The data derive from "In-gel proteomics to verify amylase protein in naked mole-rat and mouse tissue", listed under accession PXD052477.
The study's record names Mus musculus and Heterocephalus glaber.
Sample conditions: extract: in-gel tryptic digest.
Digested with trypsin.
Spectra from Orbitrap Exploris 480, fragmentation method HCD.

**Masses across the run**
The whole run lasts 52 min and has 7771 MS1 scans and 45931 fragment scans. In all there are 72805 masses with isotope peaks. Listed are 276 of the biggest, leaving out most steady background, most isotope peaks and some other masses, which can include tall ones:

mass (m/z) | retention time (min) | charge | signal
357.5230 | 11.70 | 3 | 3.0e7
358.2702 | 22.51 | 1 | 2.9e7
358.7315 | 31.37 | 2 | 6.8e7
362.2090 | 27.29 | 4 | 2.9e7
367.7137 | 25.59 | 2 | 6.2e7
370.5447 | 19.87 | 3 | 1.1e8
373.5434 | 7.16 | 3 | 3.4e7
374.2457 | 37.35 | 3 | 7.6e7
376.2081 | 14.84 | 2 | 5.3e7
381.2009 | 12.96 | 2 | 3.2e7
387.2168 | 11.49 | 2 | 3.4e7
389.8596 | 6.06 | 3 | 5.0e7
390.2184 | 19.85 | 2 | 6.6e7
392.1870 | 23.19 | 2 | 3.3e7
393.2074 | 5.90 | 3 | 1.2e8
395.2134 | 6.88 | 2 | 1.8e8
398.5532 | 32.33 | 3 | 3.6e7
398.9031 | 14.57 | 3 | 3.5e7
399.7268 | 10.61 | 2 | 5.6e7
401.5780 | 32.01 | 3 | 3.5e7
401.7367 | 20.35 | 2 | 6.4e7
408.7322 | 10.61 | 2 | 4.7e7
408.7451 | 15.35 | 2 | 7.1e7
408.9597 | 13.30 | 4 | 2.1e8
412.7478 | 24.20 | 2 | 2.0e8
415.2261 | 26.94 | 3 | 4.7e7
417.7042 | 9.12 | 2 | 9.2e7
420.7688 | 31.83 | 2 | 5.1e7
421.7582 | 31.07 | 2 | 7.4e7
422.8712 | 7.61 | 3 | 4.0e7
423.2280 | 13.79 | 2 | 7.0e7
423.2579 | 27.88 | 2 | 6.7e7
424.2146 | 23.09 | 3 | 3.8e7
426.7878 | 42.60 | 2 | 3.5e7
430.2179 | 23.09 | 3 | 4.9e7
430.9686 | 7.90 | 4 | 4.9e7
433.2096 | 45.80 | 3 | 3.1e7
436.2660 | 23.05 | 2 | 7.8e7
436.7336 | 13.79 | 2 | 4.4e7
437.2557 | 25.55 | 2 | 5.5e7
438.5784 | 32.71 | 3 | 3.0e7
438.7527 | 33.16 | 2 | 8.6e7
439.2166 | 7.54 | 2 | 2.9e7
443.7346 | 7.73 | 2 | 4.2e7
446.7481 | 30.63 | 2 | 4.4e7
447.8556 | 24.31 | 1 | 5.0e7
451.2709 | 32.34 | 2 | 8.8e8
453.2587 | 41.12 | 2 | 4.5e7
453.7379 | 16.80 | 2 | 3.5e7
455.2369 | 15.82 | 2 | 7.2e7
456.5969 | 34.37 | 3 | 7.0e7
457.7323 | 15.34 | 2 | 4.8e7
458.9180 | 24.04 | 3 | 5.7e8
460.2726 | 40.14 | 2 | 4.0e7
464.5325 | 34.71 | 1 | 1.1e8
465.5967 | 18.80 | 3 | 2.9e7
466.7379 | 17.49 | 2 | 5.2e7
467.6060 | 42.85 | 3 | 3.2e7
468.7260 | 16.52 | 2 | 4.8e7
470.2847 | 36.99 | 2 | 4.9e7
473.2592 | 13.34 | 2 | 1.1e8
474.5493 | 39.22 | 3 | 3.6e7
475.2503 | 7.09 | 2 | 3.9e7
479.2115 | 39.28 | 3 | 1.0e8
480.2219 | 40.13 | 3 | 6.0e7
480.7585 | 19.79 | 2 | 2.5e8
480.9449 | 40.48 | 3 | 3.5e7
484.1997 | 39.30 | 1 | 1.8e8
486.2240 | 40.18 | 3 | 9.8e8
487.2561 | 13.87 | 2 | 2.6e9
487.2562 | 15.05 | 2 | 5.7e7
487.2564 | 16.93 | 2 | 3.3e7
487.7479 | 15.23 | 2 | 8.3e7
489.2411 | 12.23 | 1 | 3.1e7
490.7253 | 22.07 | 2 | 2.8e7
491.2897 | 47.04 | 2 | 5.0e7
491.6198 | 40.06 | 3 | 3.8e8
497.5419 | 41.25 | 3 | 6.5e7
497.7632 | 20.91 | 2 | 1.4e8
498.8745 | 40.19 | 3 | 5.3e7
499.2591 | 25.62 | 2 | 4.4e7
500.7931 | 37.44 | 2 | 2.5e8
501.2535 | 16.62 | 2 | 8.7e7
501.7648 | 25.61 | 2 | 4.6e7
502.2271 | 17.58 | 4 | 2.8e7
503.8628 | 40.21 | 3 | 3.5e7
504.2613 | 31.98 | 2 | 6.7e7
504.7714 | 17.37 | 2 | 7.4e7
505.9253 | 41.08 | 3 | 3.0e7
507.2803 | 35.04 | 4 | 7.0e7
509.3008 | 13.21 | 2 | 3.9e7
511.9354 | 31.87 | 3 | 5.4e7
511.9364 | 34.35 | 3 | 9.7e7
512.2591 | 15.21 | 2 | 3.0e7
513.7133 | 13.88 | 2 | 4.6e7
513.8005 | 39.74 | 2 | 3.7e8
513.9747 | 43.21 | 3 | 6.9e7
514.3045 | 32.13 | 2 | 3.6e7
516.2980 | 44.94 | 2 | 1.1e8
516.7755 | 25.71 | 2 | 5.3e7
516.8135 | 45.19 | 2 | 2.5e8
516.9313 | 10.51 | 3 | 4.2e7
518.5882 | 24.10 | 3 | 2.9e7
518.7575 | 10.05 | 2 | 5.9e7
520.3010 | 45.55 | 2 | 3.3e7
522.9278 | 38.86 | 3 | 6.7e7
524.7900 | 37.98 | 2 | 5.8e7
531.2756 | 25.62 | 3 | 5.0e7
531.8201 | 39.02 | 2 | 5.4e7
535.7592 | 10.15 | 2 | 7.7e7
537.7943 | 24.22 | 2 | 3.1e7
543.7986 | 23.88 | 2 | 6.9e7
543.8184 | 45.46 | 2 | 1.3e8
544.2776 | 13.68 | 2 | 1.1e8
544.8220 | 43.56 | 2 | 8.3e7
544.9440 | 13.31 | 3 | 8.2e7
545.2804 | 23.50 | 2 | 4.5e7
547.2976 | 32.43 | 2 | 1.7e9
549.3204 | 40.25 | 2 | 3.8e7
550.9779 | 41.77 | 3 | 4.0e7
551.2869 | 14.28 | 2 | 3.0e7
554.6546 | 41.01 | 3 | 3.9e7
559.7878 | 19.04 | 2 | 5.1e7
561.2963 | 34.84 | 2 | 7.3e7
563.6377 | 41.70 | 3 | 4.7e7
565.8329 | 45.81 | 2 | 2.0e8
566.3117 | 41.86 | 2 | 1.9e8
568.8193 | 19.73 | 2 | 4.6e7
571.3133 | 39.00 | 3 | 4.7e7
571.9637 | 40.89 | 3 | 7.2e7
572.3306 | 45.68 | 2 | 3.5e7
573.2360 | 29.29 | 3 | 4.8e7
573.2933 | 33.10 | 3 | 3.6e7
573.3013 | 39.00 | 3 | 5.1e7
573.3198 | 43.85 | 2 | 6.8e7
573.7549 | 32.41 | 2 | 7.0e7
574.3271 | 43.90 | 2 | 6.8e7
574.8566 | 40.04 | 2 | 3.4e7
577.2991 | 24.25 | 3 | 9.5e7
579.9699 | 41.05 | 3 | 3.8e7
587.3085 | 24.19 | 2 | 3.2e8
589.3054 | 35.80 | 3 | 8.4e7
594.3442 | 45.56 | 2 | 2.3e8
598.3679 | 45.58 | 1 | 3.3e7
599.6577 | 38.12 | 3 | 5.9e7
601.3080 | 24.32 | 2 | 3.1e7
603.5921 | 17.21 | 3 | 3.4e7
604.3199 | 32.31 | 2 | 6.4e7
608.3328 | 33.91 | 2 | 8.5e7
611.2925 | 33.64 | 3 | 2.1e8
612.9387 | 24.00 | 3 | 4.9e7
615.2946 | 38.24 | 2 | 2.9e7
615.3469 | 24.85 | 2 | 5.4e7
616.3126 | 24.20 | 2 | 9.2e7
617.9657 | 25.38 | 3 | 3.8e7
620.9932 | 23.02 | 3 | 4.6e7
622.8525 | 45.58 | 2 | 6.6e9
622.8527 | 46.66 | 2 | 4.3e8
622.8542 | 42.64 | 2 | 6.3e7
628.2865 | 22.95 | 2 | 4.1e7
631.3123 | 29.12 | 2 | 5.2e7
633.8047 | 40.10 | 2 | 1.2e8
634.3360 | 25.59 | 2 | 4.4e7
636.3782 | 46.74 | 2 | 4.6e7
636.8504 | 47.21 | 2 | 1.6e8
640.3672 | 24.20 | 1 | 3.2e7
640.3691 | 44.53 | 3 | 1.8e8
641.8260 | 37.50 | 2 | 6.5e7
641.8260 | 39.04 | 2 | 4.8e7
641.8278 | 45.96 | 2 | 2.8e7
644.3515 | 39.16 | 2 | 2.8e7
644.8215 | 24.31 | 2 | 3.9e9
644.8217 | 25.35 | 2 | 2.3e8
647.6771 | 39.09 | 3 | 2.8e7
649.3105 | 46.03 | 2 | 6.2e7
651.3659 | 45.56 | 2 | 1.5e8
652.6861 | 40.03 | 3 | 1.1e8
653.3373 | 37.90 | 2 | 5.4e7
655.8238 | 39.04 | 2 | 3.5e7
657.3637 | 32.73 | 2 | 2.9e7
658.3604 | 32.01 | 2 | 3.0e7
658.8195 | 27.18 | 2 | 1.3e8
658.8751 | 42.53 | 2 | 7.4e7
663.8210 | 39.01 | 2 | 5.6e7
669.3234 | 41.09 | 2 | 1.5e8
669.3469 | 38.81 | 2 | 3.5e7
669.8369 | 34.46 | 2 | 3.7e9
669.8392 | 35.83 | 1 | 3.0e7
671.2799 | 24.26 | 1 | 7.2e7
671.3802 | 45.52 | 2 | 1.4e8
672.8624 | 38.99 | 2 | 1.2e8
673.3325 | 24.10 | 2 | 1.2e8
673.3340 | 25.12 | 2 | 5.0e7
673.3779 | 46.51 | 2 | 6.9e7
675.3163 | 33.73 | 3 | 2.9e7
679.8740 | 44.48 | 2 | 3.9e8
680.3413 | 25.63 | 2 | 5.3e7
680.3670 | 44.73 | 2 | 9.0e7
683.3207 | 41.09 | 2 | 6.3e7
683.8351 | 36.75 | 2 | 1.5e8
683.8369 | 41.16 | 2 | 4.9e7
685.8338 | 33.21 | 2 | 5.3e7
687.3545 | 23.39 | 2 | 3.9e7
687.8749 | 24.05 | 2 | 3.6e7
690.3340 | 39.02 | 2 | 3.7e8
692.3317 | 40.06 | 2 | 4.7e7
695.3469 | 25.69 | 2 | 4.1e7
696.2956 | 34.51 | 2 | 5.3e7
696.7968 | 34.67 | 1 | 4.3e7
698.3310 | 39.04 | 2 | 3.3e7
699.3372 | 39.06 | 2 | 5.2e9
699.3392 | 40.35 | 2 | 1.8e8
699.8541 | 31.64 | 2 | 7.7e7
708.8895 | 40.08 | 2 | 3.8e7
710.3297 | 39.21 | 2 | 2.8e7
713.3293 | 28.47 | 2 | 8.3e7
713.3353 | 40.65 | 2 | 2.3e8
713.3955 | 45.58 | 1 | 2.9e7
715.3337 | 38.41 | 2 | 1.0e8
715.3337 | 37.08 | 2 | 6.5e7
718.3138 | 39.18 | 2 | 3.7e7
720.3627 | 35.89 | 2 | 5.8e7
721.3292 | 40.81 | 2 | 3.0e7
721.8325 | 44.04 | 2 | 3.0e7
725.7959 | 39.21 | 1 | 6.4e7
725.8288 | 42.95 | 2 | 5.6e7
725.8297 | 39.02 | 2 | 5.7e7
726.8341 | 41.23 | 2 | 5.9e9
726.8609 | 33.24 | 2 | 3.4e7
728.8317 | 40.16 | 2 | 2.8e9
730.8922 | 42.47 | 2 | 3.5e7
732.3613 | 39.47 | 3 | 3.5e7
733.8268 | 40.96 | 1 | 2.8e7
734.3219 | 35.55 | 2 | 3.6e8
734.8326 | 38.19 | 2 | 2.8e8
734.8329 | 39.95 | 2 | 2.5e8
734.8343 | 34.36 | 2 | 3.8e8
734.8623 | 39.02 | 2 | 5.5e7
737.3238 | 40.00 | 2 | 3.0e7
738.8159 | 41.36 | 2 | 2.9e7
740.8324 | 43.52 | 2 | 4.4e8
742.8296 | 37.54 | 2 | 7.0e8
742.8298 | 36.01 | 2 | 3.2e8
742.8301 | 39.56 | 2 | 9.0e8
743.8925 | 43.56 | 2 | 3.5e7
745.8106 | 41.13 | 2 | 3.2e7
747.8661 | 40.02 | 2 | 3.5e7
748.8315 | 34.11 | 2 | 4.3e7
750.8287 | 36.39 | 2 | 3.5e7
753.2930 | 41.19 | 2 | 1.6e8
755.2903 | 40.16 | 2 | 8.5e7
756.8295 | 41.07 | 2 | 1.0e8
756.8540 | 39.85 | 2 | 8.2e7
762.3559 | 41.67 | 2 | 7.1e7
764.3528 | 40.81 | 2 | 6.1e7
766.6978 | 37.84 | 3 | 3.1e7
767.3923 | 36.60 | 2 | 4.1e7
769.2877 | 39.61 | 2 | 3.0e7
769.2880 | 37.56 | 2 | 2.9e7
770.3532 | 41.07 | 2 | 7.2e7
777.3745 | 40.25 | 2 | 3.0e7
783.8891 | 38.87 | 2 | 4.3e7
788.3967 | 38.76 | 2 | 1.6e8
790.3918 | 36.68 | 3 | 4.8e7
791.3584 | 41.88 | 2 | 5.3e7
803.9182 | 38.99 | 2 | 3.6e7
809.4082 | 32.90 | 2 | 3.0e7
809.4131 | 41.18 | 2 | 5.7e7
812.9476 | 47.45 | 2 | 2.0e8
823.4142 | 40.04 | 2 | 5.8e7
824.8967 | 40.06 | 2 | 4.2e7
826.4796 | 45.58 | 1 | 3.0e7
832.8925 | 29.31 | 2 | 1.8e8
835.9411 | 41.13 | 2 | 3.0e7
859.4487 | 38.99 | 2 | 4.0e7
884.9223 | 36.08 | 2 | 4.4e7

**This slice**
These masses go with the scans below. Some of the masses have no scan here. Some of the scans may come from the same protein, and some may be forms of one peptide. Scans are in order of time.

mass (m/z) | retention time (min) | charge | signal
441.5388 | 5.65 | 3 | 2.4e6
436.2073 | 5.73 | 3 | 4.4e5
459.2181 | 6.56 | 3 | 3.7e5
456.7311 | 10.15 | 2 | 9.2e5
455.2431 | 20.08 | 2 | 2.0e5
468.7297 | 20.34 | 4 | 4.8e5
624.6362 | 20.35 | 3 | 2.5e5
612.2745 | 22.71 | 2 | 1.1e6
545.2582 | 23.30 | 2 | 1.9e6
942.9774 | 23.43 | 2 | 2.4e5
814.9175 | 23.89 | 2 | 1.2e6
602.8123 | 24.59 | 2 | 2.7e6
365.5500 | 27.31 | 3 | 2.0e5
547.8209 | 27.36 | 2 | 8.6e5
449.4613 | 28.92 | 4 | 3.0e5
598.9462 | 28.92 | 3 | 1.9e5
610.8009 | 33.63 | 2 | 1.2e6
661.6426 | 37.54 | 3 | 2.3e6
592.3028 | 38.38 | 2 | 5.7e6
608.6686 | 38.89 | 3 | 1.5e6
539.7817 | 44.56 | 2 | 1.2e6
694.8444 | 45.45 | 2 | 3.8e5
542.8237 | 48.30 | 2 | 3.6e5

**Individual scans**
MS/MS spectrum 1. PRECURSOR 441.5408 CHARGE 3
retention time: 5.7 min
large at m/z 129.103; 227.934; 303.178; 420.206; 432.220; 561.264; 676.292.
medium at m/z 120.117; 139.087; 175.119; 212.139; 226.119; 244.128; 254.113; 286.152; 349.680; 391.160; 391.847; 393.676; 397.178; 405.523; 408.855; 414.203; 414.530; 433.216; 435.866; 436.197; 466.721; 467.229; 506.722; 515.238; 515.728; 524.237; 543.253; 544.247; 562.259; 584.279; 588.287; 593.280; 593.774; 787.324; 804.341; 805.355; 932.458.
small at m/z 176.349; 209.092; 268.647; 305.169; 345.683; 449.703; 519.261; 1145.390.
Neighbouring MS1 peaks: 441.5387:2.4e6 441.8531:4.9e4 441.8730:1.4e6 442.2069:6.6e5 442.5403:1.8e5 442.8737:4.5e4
Marked peaks: y1 +R 175.119 | y2 +Q 303.178 | y3 +E 432.220 | y4 +E 561.264 | y5 +D 676.292 | y6 +Q 804.341 | y7 2+ +K 466.721 | y8 2+ +D 524.237 | y9 2+ +K 588.287 | b3 +M[Oxidation]KD 391.160 | b4 +K 519.261 | y2-NH3 286.152 | y4-H2O 543.253 | y6-NH3 787.324 | y6-H2O 2+ 393.676 | y8-H2O 2+ 515.238 | y8-NH3 2+ 515.728 | b2-CH4SO 212.139 | p-CH4SO 3+ 420.206 | p-NH3 3+ 435.866 | internal-KD 244.128 | p-NH3 3+ M+1 436.197
Best match: M[Oxidation]KDKQDEEQR (prob. 99%)

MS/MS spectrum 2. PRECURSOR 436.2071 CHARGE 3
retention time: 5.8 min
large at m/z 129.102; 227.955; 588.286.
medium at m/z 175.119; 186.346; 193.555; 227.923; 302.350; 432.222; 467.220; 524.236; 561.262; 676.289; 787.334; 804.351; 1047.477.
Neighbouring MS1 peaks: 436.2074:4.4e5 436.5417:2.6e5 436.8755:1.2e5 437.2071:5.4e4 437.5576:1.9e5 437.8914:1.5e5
Against scan 1, this peptide measures about 16.00 Da lighter. Recurring here: scan 1's y1, y3, y4, y5, y6, y8 2+ and y9 2+.
Marked peaks: y1 +R 175.119 | y3 +EQ 432.222 | y4 +E 561.262 | y5 +D 676.289 | y6 +Q 804.351 | y8 +DK 1047.477 | y8 2+ 524.236 | y9 2+ +K 588.286 | y6-NH3 787.334
Best match: MKDKQDEEQR (prob. 99%)

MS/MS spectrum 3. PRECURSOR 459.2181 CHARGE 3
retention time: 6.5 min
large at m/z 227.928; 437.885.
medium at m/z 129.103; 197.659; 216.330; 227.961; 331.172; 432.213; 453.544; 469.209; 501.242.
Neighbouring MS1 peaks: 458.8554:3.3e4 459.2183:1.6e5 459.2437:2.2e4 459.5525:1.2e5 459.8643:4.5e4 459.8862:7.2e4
Marked peaks: none made
Best match: no confident match

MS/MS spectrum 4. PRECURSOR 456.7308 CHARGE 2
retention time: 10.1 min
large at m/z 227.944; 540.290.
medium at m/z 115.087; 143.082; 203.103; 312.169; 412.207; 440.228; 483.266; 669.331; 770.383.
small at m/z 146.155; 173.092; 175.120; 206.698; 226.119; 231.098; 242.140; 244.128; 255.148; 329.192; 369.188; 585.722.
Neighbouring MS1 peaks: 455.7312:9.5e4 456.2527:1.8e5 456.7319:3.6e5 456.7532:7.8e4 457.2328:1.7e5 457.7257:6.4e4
Marked peaks: y1 +R 175.120 | y3 +GP 329.192 | y5 +PG 483.266 | y5 2+ 242.140 | y6 +G 540.290 | y7 +E 669.331 | y8 +T 770.383 | b2 +AA 143.082 | b3 +T 244.128 | y2-NH3 255.148 | y3-NH3 312.169 | y4-NH3 369.188 | y9-H2O 2+ 412.207 | b3-H2O 226.119 | a2 115.087 | internal-AT 173.092 | internal-TE-CO 203.103 | internal-TE 231.098
Best match: AATEGPGGPR (prob. 99%)

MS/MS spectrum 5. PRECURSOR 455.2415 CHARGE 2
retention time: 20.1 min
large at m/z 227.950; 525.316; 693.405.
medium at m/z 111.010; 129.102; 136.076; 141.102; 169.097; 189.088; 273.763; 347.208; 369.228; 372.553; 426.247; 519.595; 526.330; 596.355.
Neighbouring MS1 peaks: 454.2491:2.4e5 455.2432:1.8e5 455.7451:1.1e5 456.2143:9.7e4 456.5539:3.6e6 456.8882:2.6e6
Marked peaks: y3 +PPR 369.228 | y4 +G 426.247 | y5 +V 525.316 | y6 +A 596.355 | y7 +P 693.405 | y7 2+ 347.208 | a2 189.088 | internal-PA-CO 141.102 | internal-PA 169.097
Best match: SEPAVGPPR (prob. 90%)

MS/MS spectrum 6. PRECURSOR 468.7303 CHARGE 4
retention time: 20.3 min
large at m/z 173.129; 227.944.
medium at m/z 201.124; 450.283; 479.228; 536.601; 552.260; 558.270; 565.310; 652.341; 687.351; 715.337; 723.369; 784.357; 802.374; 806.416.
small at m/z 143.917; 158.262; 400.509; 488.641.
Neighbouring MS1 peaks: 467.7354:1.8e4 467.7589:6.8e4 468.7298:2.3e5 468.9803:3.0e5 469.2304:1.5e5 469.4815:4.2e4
Marked peaks: y3 +FRK 450.283 | y4 +D 565.310 | y5 +S 652.341 | y8 2+ +SM[Oxidation]A 479.228 | b2 +SL 201.124 | y7-CH4SO 806.416 | a2 173.129
Best match: SLERPSSSASM[Oxidation]ASDFRK (prob. 90%)

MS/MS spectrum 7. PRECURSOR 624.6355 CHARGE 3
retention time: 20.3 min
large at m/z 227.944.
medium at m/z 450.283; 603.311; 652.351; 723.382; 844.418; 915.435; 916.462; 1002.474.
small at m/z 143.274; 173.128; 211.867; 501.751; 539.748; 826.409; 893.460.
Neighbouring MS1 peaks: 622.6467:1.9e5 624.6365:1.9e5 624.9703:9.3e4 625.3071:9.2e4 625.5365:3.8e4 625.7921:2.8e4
Marked peaks: y3 +FRK 450.283 | y5 +SD 652.351 | y6 +A 723.382 | b8 844.418 | b9 +A 915.435 | b10 +S 1002.474 | b10 2+ 501.751 | b8-H2O 826.409 | a2 173.128
Best match: SLERPSSSASM[Oxidation]ASDFRK (prob. 90%)

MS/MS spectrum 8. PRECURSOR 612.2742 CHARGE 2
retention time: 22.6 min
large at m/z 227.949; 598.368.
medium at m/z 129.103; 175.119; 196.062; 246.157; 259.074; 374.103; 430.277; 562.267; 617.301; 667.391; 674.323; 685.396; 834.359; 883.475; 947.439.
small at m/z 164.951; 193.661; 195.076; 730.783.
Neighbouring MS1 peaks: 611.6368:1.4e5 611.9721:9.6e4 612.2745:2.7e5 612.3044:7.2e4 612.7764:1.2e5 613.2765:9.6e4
Marked peaks: y1 +R 175.119 | y2 +A 246.157 | y4 +AL 430.277 | y6 +PA 598.368 | y7 +S 685.396 | y7-H2O 667.391 | b2-H2O 259.074 | b3-H2O 374.103
Best match: EM[Oxidation]DM[Oxidation]SPAALAR (prob. 99%)

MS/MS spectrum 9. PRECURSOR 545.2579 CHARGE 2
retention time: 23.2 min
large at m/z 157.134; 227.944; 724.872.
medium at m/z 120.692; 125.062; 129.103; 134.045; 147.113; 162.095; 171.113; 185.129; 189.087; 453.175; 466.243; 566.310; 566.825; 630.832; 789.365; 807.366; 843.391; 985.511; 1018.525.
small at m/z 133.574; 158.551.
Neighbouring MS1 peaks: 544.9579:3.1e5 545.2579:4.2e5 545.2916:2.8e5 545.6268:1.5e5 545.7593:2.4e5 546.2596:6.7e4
Marked peaks: none made
Best match: no peptide assigned

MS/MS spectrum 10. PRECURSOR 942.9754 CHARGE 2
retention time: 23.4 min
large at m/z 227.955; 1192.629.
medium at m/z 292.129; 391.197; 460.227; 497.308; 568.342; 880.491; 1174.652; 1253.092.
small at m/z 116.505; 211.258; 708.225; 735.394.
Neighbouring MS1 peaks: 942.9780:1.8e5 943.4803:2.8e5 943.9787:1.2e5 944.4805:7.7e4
Marked peaks: y5 497.308 | y6 +A 568.342 | y9 +PSQ 880.491 | y13 1192.629 | b3 +VYQ 391.197 | internal-YQ 292.129
Best match: VYQSSQPGGTPSQAPGPVK (prob. 90%)

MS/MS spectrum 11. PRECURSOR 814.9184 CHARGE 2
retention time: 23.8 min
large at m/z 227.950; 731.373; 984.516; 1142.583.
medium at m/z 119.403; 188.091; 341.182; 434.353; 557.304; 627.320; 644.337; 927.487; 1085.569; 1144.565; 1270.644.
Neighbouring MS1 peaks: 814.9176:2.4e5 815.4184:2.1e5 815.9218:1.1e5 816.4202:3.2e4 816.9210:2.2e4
Marked peaks: y5 557.304 | y6 +S 644.337 | y7 +S 731.373 | y9 +PV 927.487 | y10 +G 984.516 | y11 +T 1085.569 | y12 +G 1142.583 | b14 1270.644 | b4-H2O 341.182 | b7-H2O 627.320
Best match: LGSTQGTGPVSSPTSPR (prob. 99%)

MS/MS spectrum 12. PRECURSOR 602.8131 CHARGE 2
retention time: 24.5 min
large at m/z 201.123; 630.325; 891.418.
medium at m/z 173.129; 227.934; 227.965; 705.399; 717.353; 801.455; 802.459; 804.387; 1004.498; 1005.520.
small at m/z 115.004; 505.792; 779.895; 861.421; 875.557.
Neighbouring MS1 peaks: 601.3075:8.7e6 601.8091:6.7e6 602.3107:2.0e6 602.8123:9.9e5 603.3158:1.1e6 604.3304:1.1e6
Marked peaks: y6 630.325 | y7 +S 717.353 | y8 +S 804.387 | y9 +S 891.418 | y10 +I 1004.498 | b2 +SL 201.123 | a2 173.129
Best match: SLISSSPSSPSR (prob. 90%)

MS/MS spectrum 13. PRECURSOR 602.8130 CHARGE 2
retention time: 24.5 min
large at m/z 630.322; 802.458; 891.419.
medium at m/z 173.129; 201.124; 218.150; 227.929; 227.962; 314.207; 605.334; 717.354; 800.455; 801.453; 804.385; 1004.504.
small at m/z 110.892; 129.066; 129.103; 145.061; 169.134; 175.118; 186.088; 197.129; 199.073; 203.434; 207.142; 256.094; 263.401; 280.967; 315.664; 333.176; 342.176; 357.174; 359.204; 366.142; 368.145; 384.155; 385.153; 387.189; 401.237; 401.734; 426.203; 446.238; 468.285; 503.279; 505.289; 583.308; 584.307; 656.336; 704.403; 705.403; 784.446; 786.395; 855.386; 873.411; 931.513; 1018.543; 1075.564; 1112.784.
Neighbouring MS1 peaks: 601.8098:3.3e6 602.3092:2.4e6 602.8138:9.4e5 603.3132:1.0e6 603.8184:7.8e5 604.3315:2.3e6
Same precursor as scan 12 and at about the same time. The peaks in common include scan 12's b2, y6, y7, y8, y9 and y10.
Marked peaks: y1 +R 175.118 | y3 +PS 359.204 | y4 +S 446.238 | y6 +PS 630.322 | y6 2+ 315.664 | y7 +S 717.354 | y8 +S 804.385 | y9 +S 891.419 | y10 +I 1004.504 | b2 +SL 201.124 | b3 +I 314.207 | b4 +S 401.237 | y3-NH3 342.176 | y9-H2O 873.411 | a2 173.129
Best match: SLISSSPSSPSR (prob. 99%)

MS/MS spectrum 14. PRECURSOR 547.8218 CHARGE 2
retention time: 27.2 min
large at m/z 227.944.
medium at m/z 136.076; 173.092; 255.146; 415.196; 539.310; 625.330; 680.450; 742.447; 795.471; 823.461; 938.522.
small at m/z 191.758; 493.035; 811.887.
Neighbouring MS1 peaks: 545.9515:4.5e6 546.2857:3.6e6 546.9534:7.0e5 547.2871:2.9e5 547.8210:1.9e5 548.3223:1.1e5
Marked peaks: y6 680.450 | y8 +EE 938.522 | b3 +REE 415.196 | b5 +PL 625.330 | b7 +VV 823.461 | y2-NH3 255.146 | a7 795.471 | p-NH3 2+ 539.310
Best match: REEPLVVPR (prob. 99%)

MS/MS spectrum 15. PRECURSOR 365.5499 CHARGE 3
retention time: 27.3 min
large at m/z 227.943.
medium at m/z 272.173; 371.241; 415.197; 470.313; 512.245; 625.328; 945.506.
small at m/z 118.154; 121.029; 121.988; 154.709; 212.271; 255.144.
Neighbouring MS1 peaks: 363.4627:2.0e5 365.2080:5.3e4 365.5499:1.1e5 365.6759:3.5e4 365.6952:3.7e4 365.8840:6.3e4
Marked peaks: y2 +PR 272.173 | y3 +V 371.241 | y4 +V 470.313 | b3 +REE 415.197 | b4 +P 512.245 | b5 +L 625.328 | y2-NH3 255.144
Best match: REEPLVVPR (prob. 99%)

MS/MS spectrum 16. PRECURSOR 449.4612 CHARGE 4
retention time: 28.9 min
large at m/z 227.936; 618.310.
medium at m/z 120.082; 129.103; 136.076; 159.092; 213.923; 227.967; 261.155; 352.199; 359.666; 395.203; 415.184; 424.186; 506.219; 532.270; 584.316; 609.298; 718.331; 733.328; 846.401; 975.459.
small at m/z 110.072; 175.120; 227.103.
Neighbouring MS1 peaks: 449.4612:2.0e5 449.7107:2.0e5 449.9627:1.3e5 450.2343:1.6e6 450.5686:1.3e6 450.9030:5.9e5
Marked peaks: y1 +R 175.120 | y3 +YG 395.203 | y4 +H 532.270 | y6 +GE 718.331 | y6 2+ 359.666 | y7 2+ +E 424.186 | y7-H2O 2+ 415.184 | immonium H 110.072 | immonium Y 136.076 | immonium W 159.092
Best match: KIDQNWYEGEHYGR (prob. 90%)

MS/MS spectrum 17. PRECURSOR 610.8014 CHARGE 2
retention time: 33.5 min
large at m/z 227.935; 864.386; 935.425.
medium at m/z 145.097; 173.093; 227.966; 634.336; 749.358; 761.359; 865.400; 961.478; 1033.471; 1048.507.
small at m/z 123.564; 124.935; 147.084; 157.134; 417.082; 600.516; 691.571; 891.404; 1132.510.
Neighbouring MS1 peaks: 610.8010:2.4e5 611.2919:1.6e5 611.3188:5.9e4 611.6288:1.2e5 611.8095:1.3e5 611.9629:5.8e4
Marked peaks: y5 634.336 | y6 +D 749.358 | y7 +D 864.386 | y8 +A 935.425 | y9 +L 1048.507 | b2 +TA 173.093 | a2 145.097
Best match: TALADDFNTPR (prob. 99%)

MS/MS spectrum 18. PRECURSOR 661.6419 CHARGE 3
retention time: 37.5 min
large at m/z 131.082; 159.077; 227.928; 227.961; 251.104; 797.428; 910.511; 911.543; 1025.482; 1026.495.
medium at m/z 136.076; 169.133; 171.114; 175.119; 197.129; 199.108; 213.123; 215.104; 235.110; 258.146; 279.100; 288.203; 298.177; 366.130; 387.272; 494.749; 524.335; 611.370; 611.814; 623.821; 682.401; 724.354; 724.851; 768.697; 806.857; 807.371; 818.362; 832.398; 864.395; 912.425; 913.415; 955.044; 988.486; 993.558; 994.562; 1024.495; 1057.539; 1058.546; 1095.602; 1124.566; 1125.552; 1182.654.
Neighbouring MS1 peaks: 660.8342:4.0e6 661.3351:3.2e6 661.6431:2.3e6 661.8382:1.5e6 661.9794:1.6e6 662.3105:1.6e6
Marked peaks: y1 +R 175.119 | y2 +L 288.203 | y3 +V 387.272 | y4 +H 524.335 | y5 +S 611.370 | y6 +A 682.401 | y7 +D 797.428 | y8 +L 910.511 | y9 +M[Oxidation] 1057.539 | y13 2+ 724.354 | b2 +SA 159.077 | b3 +V 258.146 | a2 131.082 | internal-DYS 366.130 | immonium Y 136.076 | y13 2+ M+1 724.851 | y9 M+1 1058.546
Best match: SAVDYSDSTM[Oxidation]LDASHVLR (prob. 99%)

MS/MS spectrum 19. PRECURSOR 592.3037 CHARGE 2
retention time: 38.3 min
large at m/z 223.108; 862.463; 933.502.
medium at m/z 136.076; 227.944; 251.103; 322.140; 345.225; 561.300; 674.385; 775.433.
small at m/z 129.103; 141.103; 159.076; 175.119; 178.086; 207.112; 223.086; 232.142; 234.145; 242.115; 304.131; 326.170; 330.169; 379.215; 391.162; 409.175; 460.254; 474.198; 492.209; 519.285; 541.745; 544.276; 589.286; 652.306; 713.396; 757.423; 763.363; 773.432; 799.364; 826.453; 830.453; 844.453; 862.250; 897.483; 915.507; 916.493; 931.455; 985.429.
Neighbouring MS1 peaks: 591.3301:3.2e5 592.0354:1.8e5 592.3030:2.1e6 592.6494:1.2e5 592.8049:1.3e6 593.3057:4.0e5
Marked peaks: y1 +R 175.119 | y2 +G 232.142 | y3 +L 345.225 | y4 +D 460.254 | y5 +T 561.300 | y6 +L 674.385 | y7 +T 775.433 | y8 +S 862.463 | y9 +A 933.502 | b2 +SY 251.103 | b3 +A 322.140 | b4 +S 409.175 | y5-NH3 544.276 | y7-H2O 757.423 | y7-H2O 2+ 379.215 | y8-H2O 844.453 | b3-H2O 304.131 | b4-H2O 391.162 | b5-H2O 492.209 | a2 223.108 | internal-AS 159.076 | internal-LTD 330.169 | immonium Y 136.076
Best match: SYASTLTDLGR (prob. 99%)

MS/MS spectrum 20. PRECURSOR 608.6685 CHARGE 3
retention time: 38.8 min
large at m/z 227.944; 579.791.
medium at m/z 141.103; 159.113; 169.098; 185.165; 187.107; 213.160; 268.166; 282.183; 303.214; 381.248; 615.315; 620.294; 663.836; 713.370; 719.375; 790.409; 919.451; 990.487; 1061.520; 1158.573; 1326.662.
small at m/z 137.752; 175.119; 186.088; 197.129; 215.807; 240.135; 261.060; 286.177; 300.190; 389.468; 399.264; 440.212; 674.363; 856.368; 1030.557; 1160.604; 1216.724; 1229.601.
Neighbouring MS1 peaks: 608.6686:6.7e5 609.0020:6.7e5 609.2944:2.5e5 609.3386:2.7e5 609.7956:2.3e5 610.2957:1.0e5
Marked peaks: y1 +R 175.119 | y2 +K 303.214 | y5 +DSD 620.294 | y6 +V 719.375 | y7 +A 790.409 | y8 +E 919.451 | y9 +A 990.487 | y10 +A 1061.520 | y11 +P 1158.573 | y11 2+ 579.791 | y12 +A 1229.601 | y12 2+ 615.315 | y13 +P 1326.662 | y13 2+ 663.836 | y14 2+ +V 713.370 | b2 +LV 213.160 | b3 +S 300.190 | b4 +V 399.264 | b3-H2O 282.183 | b4-H2O 381.248 | a2 185.165 | internal-PA-CO 141.103 | internal-VS-CO 159.113 | internal-PA 169.098 | internal-VS 187.107 | internal-VP 197.129 | internal-APA 240.135 | internal-VPA 268.166 | internal-VSV 286.177 | internal-PAAEA 440.212
Best match: LVSVVPAPAAEAVDSDKR (prob. 99%)

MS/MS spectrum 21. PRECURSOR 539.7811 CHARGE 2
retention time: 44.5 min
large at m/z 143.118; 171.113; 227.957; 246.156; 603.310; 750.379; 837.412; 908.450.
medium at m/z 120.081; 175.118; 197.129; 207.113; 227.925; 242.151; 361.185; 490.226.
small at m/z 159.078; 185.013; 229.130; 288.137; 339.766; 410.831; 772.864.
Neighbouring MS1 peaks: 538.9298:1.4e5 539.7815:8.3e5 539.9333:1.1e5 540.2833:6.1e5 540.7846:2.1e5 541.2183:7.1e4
Marked peaks: y1 +R 175.118 | y2 +A 246.156 | y3 +D 361.185 | y4 +E 490.226 | y5 +L 603.310 | y6 +F 750.379 | y7 +S 837.412 | y8 +A 908.450 | b2 +GL 171.113 | b3 +A 242.151 | y2-NH3 229.130 | a2 143.118 | internal-AS 159.078 | immonium F 120.081
Best match: GLASFLEDAR (prob. 99%)

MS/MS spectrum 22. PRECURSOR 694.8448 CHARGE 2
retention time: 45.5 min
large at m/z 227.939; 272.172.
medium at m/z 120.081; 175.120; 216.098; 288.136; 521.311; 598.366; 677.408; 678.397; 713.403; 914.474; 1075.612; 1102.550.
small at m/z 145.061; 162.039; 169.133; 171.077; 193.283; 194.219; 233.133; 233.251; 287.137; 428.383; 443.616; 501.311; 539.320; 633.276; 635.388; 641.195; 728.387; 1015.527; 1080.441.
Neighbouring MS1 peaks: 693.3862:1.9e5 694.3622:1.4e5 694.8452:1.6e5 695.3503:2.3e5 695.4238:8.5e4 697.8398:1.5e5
Marked peaks: y1 +R 175.120 | y2 +P 272.172 | y6 728.387 | y7 +W 914.474 | y8 +T 1015.527 | y9 +S 1102.550 | b2 +SG 145.061 | b3 +A 216.098 | b4 +A 287.137
Best match: SGAASTWDLLDPR (prob. 99%)

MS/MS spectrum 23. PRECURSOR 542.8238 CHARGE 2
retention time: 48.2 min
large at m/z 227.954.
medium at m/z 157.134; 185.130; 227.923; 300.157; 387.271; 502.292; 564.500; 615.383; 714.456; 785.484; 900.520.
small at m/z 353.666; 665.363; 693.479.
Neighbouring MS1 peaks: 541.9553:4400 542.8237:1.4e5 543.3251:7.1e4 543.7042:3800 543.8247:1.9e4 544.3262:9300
Marked peaks: y3 +LVR 387.271 | y4 +D 502.292 | y5 +L 615.383 | y6 +V 714.456 | y7 +A 785.484 | y8 +D 900.520 | b2 +AL 185.130 | b3 +D 300.157 | a2 157.134
Best match: ALDAVLDLVR (prob. 99%)

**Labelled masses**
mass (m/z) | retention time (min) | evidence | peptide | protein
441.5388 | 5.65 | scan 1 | M[Oxidation]KDKQDEEQR | Calr
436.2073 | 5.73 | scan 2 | MKDKQDEEQR | Calr
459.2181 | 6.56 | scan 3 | unassigned | -
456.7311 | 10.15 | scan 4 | AATEGPGGPR | Cars2
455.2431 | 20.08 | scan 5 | SEPAVGPPR | Sorbs2
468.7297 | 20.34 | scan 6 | SLERPSSSASM[Oxidation]ASDFRK | Sorbs2
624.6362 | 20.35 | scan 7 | SLERPSSSASM[Oxidation]ASDFRK | Sorbs2
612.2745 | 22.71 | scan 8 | EM[Oxidation]DM[Oxidation]SPAALAR | Cars2
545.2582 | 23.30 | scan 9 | unassigned | -
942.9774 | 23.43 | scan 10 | VYQSSQPGGTPSQAPGPVK | Mavs
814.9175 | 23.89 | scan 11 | LGSTQGTGPVSSPTSPR | Mavs
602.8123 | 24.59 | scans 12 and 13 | SLISSSPSSPSR | Sorbs2
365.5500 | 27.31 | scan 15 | REEPLVVPR | Cars2
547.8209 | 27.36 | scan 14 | REEPLVVPR | Cars2
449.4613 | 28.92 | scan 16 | KIDQNWYEGEHYGR | Sorbs2
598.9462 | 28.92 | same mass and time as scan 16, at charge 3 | KIDQNWYEGEHYGR | Sorbs2
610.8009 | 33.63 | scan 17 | TALADDFNTPR | Cars2
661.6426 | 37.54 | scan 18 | SAVDYSDSTM[Oxidation]LDASHVLR | Cars2
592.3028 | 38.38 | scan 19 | SYASTLTDLGR | Sorbs2
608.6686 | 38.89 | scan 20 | LVSVVPAPAAEAVDSDKR | Cars2
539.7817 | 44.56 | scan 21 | GLASFLEDAR | Cars2
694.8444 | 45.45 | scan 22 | SGAASTWDLLDPR | Cars2
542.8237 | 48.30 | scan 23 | ALDAVLDLVR | Cars2

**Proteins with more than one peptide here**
- Scans 4, 8, 14, 15, 17, 18, 20, 21, 22 and 23: 9 peptides of Probable cysteine--tRNA ligase, mitochondrial (Cars2, A0AAX6PTI2, Heterocephalus glaber). These scans cover residues 53-61, 123-133, 199-216, 343-370, 400-420, 428-437 and 536-548 of its 555 residues.
- Scans 5, 6, 7, 12, 13, 16 and 19: 5 peptides of Sorbin and SH3 domain-containing protein 2 isoform X1 (Sorbs2, A0AAX6TIJ3, Heterocephalus glaber). These scans cover residues 794-810, 814-822, 849-860, 1398-1408 and 1452-1465 of its 1687 residues.
- Scans 10 and 11: 2 peptides of Mitochondrial antiviral-signaling protein (Mavs, A0AAX6QV86, Heterocephalus glaber). These scans cover residues 91-109 and 201-217 of its 529 residues.